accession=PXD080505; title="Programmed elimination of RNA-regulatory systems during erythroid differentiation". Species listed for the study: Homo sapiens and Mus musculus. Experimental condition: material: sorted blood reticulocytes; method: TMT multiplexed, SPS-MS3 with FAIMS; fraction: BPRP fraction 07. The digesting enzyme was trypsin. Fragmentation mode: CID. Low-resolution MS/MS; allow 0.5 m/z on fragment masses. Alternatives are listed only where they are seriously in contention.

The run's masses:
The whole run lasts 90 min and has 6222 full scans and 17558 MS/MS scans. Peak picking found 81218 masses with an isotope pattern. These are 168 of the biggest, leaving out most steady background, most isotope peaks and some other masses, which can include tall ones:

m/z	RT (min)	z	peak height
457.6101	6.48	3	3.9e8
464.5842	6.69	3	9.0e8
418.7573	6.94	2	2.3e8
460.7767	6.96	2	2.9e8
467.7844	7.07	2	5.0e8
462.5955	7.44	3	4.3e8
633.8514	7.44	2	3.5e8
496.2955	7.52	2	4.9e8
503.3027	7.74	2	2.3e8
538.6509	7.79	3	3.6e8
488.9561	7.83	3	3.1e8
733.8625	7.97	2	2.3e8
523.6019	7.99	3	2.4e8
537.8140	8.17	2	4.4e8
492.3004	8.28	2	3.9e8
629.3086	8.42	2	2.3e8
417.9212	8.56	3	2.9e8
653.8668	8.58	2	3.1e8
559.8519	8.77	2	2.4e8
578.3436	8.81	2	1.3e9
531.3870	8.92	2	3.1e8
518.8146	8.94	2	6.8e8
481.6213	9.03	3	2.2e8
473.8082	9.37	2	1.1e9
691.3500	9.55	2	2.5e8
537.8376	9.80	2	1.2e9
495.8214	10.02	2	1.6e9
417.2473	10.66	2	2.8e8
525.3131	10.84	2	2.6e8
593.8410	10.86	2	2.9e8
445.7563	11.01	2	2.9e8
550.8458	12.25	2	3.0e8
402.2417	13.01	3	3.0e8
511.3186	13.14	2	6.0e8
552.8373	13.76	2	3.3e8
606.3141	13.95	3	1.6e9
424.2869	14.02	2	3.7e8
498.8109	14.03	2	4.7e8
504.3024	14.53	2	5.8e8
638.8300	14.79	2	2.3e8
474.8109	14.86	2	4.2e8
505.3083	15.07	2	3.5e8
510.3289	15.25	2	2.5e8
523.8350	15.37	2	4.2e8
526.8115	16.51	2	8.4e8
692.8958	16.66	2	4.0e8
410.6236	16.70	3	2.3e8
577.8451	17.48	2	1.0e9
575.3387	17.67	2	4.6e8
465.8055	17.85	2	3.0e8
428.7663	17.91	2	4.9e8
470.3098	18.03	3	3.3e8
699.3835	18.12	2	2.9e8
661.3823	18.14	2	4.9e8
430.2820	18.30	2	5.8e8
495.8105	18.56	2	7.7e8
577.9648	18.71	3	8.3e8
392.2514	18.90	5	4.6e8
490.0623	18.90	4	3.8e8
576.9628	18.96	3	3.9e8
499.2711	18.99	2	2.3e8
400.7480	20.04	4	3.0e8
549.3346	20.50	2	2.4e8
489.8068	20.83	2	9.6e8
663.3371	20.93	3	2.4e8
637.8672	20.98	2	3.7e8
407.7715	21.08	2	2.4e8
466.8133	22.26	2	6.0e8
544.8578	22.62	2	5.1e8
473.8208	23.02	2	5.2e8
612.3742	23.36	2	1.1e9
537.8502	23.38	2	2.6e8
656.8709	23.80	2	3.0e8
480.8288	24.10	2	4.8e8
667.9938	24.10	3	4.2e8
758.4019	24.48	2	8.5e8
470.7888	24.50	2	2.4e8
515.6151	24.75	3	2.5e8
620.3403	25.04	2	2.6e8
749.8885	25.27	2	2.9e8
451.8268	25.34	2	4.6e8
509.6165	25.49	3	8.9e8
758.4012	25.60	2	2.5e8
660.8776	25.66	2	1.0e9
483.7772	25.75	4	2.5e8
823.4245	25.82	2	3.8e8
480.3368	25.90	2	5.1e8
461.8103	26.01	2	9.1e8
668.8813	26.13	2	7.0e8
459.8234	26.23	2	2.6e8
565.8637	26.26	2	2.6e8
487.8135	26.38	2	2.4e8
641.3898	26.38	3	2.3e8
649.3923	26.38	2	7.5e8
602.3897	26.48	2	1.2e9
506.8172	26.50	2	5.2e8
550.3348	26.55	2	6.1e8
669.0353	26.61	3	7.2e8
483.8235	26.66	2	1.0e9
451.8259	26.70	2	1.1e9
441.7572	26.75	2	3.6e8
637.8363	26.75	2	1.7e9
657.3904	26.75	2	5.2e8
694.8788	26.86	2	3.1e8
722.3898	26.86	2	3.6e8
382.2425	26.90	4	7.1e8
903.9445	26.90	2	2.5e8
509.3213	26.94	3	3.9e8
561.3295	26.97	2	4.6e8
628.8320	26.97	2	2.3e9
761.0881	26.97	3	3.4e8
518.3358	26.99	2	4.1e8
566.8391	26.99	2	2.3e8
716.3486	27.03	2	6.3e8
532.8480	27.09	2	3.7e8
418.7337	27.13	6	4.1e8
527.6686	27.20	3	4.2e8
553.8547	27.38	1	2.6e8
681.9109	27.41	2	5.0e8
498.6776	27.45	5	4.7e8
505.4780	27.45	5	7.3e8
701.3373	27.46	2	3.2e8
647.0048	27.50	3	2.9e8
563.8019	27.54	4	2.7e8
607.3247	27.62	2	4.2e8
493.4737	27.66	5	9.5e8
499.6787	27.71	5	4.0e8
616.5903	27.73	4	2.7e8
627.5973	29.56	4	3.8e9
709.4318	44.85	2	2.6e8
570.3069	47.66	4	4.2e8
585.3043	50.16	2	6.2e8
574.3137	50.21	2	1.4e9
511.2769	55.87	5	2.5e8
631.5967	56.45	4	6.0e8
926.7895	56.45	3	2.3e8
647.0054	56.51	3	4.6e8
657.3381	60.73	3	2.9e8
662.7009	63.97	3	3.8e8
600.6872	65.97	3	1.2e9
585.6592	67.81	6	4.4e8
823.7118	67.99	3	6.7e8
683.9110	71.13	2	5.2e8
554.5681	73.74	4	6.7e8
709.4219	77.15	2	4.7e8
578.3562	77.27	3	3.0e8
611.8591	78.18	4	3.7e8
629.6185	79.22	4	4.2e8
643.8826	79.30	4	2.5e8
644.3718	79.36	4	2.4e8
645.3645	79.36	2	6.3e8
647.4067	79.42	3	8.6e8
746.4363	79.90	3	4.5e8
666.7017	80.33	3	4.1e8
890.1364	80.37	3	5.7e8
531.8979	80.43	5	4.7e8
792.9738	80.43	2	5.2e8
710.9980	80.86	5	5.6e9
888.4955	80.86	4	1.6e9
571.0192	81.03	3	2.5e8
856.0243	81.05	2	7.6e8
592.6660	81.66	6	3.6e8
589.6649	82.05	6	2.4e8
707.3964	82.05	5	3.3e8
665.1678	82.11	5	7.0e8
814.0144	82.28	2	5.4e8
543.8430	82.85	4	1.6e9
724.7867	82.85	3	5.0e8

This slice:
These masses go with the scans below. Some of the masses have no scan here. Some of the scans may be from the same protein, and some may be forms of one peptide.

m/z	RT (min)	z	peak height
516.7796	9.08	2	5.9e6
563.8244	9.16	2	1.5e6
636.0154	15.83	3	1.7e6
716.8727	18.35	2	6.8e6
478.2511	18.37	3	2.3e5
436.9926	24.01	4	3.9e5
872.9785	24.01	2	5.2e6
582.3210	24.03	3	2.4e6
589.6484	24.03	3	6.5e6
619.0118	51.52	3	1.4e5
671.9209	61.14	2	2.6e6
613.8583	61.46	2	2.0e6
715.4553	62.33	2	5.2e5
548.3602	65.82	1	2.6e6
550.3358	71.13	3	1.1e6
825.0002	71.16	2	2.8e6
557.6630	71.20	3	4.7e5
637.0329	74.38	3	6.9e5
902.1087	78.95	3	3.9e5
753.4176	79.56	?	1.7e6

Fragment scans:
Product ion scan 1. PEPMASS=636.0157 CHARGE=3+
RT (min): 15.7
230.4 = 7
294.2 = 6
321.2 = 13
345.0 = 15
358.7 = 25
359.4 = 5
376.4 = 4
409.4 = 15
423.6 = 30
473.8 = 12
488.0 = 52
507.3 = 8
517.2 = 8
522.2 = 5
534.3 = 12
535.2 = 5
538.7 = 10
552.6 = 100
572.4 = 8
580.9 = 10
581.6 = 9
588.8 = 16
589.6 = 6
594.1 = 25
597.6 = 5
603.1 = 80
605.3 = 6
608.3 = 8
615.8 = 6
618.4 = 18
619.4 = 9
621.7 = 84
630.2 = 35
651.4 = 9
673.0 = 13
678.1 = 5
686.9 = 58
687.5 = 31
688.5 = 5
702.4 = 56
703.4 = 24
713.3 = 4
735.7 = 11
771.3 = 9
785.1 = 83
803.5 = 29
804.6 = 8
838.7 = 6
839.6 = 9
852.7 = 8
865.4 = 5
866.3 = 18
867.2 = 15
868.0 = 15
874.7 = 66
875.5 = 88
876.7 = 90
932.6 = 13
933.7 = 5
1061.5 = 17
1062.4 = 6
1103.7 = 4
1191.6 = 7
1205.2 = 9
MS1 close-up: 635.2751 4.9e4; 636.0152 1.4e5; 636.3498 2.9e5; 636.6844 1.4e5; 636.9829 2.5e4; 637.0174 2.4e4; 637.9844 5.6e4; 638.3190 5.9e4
Candidate sequences:
1. [+229.1629]-K[+229.1629]EEEETPAPVYR (99%)
Protein: E3 ubiquitin-protein ligase HERC2 (Herc2, Q4U2R1)
Assignments: 321.2 [y2-NH3], 358.7 [b2^2], 423.6 [b3^2], 488.0 [b4^2], 517.2 [y4-NH3], 534.3 [y4], 535.2 [y4 iso1], 552.6 [b5^2], 594.1 [b6-H2O^2], 603.1 [b6^2], 605.3 [y5], 630.2 [precursor-H2O^3], 651.4 [b7^2 or y11-H2O^2], 678.1 [b8-H2O^2], 686.9 [b8^2], 702.4 [y6], 703.4 [y6 iso1], 735.7 [b9^2], 785.1 [b10^2], 803.5 [y7], 804.6 [y7 iso1], 866.3 [b11^2], 932.6 [y8], 933.7 [y8 iso1], 1061.5 [y9], 1062.4 [y9 iso1], 1103.7 [b5]

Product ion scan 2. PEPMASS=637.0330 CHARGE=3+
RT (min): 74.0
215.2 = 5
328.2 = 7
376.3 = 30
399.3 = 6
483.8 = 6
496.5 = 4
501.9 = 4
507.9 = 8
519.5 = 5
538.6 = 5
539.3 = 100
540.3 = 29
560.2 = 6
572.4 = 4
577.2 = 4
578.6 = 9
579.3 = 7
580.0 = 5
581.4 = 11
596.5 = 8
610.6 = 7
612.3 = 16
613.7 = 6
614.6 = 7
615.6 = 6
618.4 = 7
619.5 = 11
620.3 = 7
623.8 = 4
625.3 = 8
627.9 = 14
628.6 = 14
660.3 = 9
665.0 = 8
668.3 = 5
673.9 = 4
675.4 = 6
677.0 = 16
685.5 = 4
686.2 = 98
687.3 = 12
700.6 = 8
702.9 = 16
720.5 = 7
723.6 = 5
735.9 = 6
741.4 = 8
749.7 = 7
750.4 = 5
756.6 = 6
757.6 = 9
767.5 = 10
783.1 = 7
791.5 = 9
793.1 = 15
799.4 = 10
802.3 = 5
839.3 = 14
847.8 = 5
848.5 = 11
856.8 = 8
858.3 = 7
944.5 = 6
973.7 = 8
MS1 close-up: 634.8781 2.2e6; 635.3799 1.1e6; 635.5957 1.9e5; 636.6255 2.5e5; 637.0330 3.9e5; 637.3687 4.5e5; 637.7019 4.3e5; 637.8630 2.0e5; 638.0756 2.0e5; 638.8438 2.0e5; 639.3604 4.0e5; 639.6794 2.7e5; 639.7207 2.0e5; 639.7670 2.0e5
Candidate sequences:
1. TILATGELGSLTNVYK[+229.1629] (99%)
Protein: Deoxyribose-phosphate aldolase (Dera, Q91YP3)
Assignments: 215.2 [b2], 328.2 [b3], 376.3 [y1], 399.3 [b4], 539.3 [y2], 540.3 [y2 iso1], 579.3 [b12^2], 612.3 [y9^2], 677.0 [y10^2 or b14-H2O^2], 686.2 [b14^2 or b7], 767.5 [b15^2], 791.5 [y13^2], 799.4 [b8]

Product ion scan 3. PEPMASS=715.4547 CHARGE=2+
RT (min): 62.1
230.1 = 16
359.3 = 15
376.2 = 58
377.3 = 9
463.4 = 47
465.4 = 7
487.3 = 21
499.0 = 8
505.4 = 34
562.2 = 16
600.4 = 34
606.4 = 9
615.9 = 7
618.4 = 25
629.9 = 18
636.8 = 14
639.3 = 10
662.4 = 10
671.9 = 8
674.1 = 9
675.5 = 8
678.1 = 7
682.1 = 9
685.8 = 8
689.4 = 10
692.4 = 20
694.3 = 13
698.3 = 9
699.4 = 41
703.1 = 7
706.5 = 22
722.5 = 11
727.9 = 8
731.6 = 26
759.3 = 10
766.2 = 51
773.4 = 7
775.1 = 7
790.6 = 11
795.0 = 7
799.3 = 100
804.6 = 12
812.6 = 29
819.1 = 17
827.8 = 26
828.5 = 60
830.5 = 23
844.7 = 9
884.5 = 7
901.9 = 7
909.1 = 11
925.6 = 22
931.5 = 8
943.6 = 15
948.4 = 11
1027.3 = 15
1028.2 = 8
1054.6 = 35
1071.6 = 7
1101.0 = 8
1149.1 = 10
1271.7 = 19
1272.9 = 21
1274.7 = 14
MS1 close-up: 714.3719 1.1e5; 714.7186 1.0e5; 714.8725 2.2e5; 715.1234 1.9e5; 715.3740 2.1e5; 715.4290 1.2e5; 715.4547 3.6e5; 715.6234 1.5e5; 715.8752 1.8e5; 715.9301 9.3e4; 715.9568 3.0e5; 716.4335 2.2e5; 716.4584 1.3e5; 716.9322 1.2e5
Candidate sequences:
1. [+229.1629]-EQLVLLEK[+229.1629] (95%)
Protein: HAUS augmin-like complex subunit 4 (Haus4, Q8BFT2) (or a close relative)
Assignments: 359.3 [b1], 376.2 [y1], 377.3 [y1 iso1], 463.4 [y6-H2O^2], 487.3 [b2], 505.4 [y2], 600.4 [b3], 618.4 [y3], 699.4 [b4], 706.5 [precursor-H2O^2], 731.6 [y4], 812.6 [b5 or y5-H2O], 830.5 [y5], 925.6 [b6], 943.6 [y6], 1054.6 [b7], 1071.6 [y7]

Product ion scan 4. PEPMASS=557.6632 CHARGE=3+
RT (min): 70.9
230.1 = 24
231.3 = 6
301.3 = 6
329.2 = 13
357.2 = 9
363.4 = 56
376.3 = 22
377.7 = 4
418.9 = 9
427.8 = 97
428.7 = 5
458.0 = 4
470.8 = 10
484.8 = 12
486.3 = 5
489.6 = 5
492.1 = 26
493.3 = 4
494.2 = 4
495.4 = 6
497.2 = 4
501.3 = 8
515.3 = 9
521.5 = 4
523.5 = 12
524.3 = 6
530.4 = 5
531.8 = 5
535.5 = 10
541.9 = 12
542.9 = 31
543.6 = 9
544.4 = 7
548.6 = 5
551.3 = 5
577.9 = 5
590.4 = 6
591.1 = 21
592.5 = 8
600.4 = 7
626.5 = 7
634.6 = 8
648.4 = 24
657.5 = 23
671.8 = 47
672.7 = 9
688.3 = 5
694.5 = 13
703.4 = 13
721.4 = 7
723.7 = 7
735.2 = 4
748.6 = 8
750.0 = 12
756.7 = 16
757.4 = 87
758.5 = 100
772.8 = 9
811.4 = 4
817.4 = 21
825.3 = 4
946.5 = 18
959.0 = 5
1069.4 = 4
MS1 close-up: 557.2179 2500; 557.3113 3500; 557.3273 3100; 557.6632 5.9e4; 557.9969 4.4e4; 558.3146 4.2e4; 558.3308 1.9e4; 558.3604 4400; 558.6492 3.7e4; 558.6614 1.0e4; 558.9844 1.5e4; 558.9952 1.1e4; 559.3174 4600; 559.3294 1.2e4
Candidate sequences:
1. [+229.1629]-VYPVEETLLK[+229.1629] with a sodium ion in place of a proton (+21.982 Da); the site is not settled (90%)
Protein: La ribonucleoprotein 1B (Larp1b, F6U5V1)
Assignments: 301.3 [a1], 329.2 [b1], 376.3 [y1], 418.9 [y5-H2O^2], 427.8 [y5^2], 484.8 [b6^2], 492.1 [y6^2 or b2], 535.5 [b7^2], 541.9 [y7^2], 590.4 [y8^2], 648.4 [b9^2], 671.8 [y9^2], 688.3 [b4], 703.4 [y4], 817.4 [b5], 1069.4 [b7]

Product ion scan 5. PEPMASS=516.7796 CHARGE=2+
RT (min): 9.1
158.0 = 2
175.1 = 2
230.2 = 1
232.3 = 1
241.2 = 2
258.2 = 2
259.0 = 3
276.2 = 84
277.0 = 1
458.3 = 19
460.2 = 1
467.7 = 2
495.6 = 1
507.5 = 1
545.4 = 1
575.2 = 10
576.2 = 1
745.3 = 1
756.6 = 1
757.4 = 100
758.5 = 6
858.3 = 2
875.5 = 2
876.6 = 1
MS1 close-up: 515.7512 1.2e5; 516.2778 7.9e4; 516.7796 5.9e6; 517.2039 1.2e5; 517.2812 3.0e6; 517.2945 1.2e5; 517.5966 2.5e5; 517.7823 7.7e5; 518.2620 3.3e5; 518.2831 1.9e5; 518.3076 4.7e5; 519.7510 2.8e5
Candidate sequences:
1. [+229.1629]-IDSPDTR (95%)
Protein: 5'-3' exoribonuclease 1 (Xrn1, P97789)
Assignments: 175.1 [y1], 259.0 [y2-NH3], 276.2 [y2], 458.3 [b2], 575.2 [y5], 576.2 [y5 iso1], 757.4 [b5], 758.5 [b5 iso1], 858.3 [b6]

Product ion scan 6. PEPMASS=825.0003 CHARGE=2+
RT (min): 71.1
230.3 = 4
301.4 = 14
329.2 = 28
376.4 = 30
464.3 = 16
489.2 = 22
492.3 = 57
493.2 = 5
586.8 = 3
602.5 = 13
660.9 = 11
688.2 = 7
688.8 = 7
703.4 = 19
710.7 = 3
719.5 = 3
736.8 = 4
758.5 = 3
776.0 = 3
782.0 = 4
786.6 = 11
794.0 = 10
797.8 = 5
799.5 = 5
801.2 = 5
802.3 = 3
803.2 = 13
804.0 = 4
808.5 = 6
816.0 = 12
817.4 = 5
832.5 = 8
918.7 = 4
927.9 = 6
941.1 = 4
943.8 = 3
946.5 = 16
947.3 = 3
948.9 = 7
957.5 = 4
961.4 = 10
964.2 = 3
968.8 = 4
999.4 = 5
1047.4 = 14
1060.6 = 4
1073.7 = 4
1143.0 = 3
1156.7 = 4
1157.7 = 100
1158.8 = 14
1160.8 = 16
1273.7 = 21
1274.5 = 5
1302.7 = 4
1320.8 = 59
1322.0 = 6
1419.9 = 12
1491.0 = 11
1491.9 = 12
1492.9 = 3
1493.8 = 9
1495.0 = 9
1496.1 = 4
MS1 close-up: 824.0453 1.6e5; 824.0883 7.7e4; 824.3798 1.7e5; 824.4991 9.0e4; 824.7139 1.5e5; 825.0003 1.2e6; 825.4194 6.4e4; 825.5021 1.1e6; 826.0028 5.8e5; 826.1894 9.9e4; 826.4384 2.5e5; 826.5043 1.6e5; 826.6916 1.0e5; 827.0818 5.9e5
Relative to scan 4, this peptide measures about 21.98 Da lighter. The peaks in common include that scan's b1, b5, y1 and y4. Shifted by that mass, divided by the ion's charge: that scan's b7 to 1047.4, y9^2 to 660.9.
Candidate sequences:
1. [+229.1629]-VYPVEETLLK[+229.1629] (99%)
Protein: La ribonucleoprotein 1B (Larp1b, F6U5V1)
Assignments: 301.4 [a1], 329.2 [b1], 376.4 [y1], 464.3 [a2], 489.2 [y2], 492.3 [b2], 493.2 [b2 iso1], 602.5 [y3], 660.9 [y9^2], 703.4 [y4], 799.5 [b5-H2O], 816.0 [precursor-H2O^2], 817.4 [b5], 832.5 [y5], 946.5 [b6], 961.4 [y6], 1047.4 [b7], 1060.6 [y7], 1157.7 [y8], 1158.8 [y8 iso1], 1160.8 [b8], 1273.7 [b9], 1302.7 [y9-H2O], 1320.8 [y9], 1322.0 [y9 iso1]

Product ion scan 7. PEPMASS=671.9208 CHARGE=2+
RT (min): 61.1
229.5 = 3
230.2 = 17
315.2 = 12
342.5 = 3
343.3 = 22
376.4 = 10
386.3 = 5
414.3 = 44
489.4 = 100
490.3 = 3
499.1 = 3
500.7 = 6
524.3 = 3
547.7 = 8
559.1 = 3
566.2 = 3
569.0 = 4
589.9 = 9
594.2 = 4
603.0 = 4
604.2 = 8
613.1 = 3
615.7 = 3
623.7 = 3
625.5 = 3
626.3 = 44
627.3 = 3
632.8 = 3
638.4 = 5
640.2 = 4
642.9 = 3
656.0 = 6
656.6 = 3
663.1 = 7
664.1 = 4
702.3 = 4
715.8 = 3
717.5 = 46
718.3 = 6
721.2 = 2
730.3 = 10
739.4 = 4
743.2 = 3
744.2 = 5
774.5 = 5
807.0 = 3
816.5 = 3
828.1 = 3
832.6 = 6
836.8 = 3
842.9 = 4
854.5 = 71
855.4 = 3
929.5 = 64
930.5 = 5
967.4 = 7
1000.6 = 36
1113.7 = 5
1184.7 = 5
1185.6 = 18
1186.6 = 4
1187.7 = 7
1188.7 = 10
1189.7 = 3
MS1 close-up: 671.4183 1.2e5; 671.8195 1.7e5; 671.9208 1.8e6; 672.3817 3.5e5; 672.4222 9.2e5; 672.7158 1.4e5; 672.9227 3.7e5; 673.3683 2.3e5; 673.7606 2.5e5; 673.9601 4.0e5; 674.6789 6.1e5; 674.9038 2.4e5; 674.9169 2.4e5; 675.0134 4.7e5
Candidate sequences:
1. [+229.1629]-IAPDLDLK[+229.1629] (99%)
Protein: SEC23-interacting protein (Sec23ip, Q6NZC7)
Assignments: 315.2 [a1], 343.3 [b1], 376.4 [y1], 386.3 [a2], 414.3 [b2], 489.4 [y2], 490.3 [y2 iso1], 626.3 [b4], 627.3 [b4 iso1], 717.5 [y4], 718.3 [y4 iso1], 739.4 [b5], 832.6 [y5], 854.5 [b6], 855.4 [b6 iso1], 929.5 [y6], 930.5 [y6 iso1], 1000.6 [y7]

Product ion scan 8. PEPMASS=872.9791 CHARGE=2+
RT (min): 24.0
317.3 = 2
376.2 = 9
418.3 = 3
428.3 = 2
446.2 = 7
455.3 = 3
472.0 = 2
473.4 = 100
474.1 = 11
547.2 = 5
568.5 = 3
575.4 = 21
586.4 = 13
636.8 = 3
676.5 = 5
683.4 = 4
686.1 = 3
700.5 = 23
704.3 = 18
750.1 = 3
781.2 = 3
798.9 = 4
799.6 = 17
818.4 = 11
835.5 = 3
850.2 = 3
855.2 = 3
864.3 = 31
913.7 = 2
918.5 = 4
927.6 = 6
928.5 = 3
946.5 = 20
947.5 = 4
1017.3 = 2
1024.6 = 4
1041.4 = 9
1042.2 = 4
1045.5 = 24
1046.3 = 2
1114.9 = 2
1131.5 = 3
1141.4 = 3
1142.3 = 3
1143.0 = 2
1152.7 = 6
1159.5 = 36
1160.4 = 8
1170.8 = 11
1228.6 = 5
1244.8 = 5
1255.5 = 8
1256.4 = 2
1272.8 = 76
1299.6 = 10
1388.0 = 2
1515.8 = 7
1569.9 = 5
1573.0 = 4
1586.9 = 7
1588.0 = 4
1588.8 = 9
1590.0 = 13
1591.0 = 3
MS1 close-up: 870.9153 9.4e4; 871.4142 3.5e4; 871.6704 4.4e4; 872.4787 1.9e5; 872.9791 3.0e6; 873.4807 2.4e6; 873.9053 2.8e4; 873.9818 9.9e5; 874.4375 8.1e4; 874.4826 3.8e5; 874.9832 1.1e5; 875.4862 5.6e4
Candidate sequences:
1. [+229.1629]-SEEENQVNLPK[+229.1629] (99%)
Protein: GTP cyclohydrolase 1 (Gch1, Q05915)
Assignments: 317.3 [b1], 376.2 [y1], 418.3 [a2], 428.3 [b2-H2O], 446.2 [b2], 455.3 [y2-H2O], 473.4 [y2], 568.5 [y3-H2O], 575.4 [b3], 586.4 [y3], 676.5 [a4], 683.4 [y4-NH3], 700.5 [y4], 704.3 [b4], 799.6 [y5], 818.4 [b5], 864.3 [precursor-H2O^2], 918.5 [a6], 927.6 [y6], 946.5 [b6], 947.5 [b6 iso1], 1024.6 [y7-NH3], 1041.4 [y7], 1045.5 [b7], 1046.3 [b7 iso1], 1152.7 [y8-H2O], 1159.5 [b8], 1160.4 [b8 iso1], 1170.8 [y8], 1255.5 [b9-NH3], 1256.4 [b9-NH3 iso1], 1272.8 [b9], 1299.6 [y9]

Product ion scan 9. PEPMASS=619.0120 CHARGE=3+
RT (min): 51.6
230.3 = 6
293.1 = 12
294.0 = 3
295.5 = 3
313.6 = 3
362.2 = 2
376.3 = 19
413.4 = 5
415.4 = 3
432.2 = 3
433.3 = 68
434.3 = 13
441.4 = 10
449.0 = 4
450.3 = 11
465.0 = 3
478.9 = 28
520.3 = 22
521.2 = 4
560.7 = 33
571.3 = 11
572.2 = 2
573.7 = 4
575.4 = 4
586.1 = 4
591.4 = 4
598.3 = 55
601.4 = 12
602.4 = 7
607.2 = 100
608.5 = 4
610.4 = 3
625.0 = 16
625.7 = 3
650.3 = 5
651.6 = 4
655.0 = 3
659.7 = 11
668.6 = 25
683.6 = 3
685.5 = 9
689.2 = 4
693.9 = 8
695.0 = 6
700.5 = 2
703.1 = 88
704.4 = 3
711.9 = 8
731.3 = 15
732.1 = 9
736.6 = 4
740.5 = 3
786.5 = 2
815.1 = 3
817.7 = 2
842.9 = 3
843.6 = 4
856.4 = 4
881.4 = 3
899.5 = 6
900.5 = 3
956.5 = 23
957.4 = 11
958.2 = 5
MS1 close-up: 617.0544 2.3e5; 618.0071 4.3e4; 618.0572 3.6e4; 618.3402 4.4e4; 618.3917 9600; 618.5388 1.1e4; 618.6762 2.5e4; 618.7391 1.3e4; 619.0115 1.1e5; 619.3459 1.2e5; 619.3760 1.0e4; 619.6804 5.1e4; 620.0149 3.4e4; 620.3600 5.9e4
Candidate sequences:
1. [+229.1629]-DLINTGIYESSGK[+229.1629] (99%)
Protein: E3 ubiquitin-protein ligase HERC2 (Herc2, Q4U2R1)
Assignments: 376.3 [y1], 433.3 [y2], 434.3 [y2 iso1], 450.3 [y6^2], 478.9 [b7^2], 520.3 [y3], 521.2 [y3 iso1], 560.7 [b8^2], 571.3 [b3], 572.2 [b3 iso1], 607.2 [y4], 625.0 [b9^2], 668.6 [b10^2], 685.5 [b4], 703.1 [b11-H2O^2], 731.3 [b12-H2O^2], 786.5 [b5], 843.6 [b6], 899.5 [y6], 900.5 [y6 iso1], 956.5 [b7], 957.4 [b7 iso1]

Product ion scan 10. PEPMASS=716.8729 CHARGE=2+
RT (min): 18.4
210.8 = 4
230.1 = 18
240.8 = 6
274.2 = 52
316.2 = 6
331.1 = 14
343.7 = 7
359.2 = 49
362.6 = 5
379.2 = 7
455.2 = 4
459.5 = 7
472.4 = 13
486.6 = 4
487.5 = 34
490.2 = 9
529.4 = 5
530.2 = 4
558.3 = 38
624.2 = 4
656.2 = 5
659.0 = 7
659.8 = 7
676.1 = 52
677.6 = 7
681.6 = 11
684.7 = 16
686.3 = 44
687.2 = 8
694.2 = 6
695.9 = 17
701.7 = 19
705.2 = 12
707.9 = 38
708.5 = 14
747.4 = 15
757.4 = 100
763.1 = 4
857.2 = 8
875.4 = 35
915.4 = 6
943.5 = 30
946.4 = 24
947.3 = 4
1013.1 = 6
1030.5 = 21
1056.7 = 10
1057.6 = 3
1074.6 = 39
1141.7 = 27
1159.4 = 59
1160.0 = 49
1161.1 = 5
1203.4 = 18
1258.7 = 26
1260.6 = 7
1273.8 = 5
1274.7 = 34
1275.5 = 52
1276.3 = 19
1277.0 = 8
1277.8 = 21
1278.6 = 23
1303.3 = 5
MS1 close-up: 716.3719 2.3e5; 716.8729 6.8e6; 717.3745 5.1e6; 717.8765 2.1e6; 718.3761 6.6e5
Candidate sequences:
1. [+229.1629]-EQAQAWSEVR (99%)
Protein: HAUS augmin-like complex subunit 4 (Haus4, Q8BFT2)
Assignments: 274.2 [y2], 331.1 [a1], 359.2 [b1], 487.5 [b2], 490.2 [y4], 558.3 [b3], 676.1 [y5], 686.3 [b4], 687.2 [b4 iso1], 707.9 [precursor-H2O^2], 747.4 [y6], 757.4 [b5], 875.4 [y7], 915.4 [a6], 943.5 [b6], 946.4 [y8], 947.3 [y8 iso1], 1030.5 [b7], 1074.6 [y9], 1258.7 [b9]

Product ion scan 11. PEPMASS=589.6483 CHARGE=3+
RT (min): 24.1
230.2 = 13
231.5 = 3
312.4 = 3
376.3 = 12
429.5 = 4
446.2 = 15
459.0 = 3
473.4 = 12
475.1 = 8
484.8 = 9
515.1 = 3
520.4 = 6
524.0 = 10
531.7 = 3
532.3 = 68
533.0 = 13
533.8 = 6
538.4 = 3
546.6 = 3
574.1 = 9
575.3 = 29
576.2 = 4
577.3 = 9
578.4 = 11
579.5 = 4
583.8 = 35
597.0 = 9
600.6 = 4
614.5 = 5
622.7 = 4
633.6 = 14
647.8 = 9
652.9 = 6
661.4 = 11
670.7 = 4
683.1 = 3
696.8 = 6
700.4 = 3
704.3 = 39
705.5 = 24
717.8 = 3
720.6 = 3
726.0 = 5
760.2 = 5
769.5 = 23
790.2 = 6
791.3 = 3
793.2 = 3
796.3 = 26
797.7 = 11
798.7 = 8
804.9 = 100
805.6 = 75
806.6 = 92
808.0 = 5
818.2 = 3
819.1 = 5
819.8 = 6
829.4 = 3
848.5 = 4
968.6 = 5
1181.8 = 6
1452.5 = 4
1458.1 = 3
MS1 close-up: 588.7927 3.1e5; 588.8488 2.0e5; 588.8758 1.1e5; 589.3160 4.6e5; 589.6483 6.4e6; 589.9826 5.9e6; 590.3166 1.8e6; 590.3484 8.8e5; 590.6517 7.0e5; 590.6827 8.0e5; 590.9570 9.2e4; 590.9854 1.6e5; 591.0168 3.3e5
Candidate sequences: unidentified

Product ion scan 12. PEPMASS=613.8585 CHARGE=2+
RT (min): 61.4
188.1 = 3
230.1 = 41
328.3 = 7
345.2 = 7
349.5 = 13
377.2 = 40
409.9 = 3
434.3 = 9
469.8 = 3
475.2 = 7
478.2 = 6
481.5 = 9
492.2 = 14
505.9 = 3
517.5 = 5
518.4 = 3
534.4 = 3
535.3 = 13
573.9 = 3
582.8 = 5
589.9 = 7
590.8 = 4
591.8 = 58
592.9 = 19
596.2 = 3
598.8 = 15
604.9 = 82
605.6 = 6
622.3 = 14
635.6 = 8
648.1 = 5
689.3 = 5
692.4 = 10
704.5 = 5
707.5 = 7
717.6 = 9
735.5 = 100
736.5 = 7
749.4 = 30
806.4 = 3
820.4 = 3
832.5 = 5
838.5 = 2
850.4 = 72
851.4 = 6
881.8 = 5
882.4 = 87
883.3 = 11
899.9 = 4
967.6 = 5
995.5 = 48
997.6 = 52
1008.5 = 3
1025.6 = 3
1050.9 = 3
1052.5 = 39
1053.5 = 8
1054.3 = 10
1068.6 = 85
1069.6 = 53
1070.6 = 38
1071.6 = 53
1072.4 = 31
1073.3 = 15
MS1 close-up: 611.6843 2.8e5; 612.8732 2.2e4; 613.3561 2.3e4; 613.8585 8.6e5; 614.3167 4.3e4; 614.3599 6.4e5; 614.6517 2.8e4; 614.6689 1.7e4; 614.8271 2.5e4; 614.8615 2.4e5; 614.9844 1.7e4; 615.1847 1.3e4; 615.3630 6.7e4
Candidate sequences:
1. [+229.1629]-FTGSIFIGR (99%)
Protein: 5'-3' exoribonuclease 1 (Xrn1, P97789)
Assignments: 345.2 [y3], 377.2 [b1], 475.2 [y4-NH3], 478.2 [b2], 492.2 [y4], 535.3 [b3], 604.9 [precursor-H2O^2], 622.3 [b4], 692.4 [y6], 707.5 [a5], 735.5 [b5], 736.5 [b5 iso1], 749.4 [y7], 832.5 [y8-H2O], 850.4 [y8], 851.4 [y8 iso1], 882.4 [b6], 883.3 [b6 iso1], 967.6 [a7], 995.5 [b7], 1052.5 [b8], 1053.5 [b8 iso1]

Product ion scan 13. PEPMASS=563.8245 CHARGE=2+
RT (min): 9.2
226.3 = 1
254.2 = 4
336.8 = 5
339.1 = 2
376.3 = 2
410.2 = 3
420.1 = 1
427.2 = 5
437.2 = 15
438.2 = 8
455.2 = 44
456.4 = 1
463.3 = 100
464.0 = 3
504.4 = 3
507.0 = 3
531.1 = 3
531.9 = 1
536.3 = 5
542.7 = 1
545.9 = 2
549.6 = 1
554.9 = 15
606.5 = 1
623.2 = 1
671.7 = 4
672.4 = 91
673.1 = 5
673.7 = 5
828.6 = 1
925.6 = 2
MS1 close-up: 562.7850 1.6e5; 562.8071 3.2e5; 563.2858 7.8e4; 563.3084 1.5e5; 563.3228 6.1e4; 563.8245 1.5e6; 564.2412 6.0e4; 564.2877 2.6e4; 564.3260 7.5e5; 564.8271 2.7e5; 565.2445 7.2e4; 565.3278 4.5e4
Candidate sequences:
1. NSPGVPAGAK[+229.1629] (99%)
Protein: Golgin subfamily A member 2 (Golga2, Q921M4) (or a close relative)
Assignments: 336.8 [y5^2], 339.1 [b4-NH3], 376.3 [y1], 427.2 [a5], 437.2 [b5-H2O], 455.2 [b5], 456.4 [b5 iso1], 463.3 [y8^2], 504.4 [y3], 507.0 [y9^2], 554.9 [precursor-H2O^2], 672.4 [y5]

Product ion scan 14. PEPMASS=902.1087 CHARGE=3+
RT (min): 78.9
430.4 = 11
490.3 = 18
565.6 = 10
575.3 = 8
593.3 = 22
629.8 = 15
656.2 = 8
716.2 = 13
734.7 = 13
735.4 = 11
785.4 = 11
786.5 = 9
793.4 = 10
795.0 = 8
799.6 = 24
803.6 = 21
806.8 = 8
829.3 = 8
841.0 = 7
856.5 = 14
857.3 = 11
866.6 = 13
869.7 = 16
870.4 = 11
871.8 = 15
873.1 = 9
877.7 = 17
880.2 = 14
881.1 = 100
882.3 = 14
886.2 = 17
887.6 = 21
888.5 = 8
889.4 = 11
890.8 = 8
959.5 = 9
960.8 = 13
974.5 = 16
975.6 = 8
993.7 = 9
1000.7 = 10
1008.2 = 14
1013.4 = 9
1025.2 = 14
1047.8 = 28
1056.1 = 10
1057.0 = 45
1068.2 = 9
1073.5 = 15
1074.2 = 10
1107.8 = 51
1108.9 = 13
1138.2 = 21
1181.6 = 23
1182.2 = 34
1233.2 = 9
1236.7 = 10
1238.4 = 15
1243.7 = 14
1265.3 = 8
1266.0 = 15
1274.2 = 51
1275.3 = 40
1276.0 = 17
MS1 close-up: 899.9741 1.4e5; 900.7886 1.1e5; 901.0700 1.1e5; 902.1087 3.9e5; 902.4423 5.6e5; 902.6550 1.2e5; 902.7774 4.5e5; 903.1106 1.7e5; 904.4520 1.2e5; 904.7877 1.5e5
Candidate sequences:
1. [+229.1629]-LSYPLGGGVPFEEGSC[+57.0215]SPETLTR with a sodium ion in place of a proton (+21.982 Da) (unlocalised) (90%)
Protein: WD repeat-containing protein 81 (Wdr81, Q5ND34)
Assignments: 430.4 [b2], 490.3 [y4], 575.3 [b3-H2O], 593.3 [b3], 716.2 [y6], 785.4 [b5-H2O or y7-H2O], 799.6 [b13^2], 803.6 [b5 or y7], 974.5 [b8], 975.6 [b8 iso1], 1008.2 [y19^2], 1057.0 [y20^2], 1073.5 [b9], 1107.8 [y10 or b19^2], 1138.2 [y21^2], 1181.6 [y22^2], 1236.7 [y11]

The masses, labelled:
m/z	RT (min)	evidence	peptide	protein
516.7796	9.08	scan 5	[+229.1629]-IDSPDTR	Xrn1
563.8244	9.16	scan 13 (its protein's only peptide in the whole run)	NSPGVPAGAK[+229.1629]	Golga2 (or a close relative) (rests on one peptide)
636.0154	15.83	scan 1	[+229.1629]-K[+229.1629]EEEETPAPVYR	Herc2
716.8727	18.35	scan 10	[+229.1629]-EQAQAWSEVR	Haus4
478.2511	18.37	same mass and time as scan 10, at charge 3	[+229.1629]-EQAQAWSEVR	Haus4
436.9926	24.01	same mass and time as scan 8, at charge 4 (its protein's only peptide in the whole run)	[+229.1629]-SEEENQVNLPK[+229.1629]	Gch1 (rests on one peptide)
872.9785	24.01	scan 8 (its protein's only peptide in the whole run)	[+229.1629]-SEEENQVNLPK[+229.1629]	Gch1 (rests on one peptide)
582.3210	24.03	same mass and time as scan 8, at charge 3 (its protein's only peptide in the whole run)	[+229.1629]-SEEENQVNLPK[+229.1629]	Gch1 (rests on one peptide)
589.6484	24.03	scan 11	unknown	-
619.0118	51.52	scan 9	[+229.1629]-DLINTGIYESSGK[+229.1629]	Herc2
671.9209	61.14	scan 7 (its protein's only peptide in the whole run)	[+229.1629]-IAPDLDLK[+229.1629]	Sec23ip (rests on one peptide)
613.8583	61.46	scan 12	[+229.1629]-FTGSIFIGR	Xrn1
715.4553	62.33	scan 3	[+229.1629]-EQLVLLEK[+229.1629]	Haus4 (or a close relative)
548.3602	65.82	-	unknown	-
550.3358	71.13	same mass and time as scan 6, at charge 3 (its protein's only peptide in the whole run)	[+229.1629]-VYPVEETLLK[+229.1629]	Larp1b (rests on one peptide)
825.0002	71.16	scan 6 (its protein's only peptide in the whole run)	[+229.1629]-VYPVEETLLK[+229.1629]	Larp1b (rests on one peptide)
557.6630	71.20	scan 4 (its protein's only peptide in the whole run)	[+229.1629]-VYPVEETLLK[+229.1629] with a sodium ion in place of a proton (+21.982 Da) (unlocalised)	Larp1b (rests on one peptide)
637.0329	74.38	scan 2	TILATGELGSLTNVYK[+229.1629]	Dera
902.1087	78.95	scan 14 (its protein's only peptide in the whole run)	[+229.1629]-LSYPLGGGVPFEEGSC[+57.0215]SPETLTR + a sodium ion in place of a proton (+21.982 Da) (site open)	Wdr81 (rests on one peptide)
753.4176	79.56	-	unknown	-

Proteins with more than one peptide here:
- Scans 1 and 9: 2 peptides of E3 ubiquitin-protein ligase HERC2 (Herc2, Q4U2R1). These scans cover residues 83-94 and 992-1004 of its 4836 residues.
- Scans 3 and 10: 2 peptides of HAUS augmin-like complex subunit 4 (Haus4, Q8BFT2). These scans cover residues 63-72 and 222-229 of its 363 residues. 1 of the peptides could also come from a close relative.
- Scans 5 and 12: 2 peptides of 5'-3' exoribonuclease 1 (Xrn1, P97789). These scans cover residues 931-939 and 1400-1406 of its 1719 residues.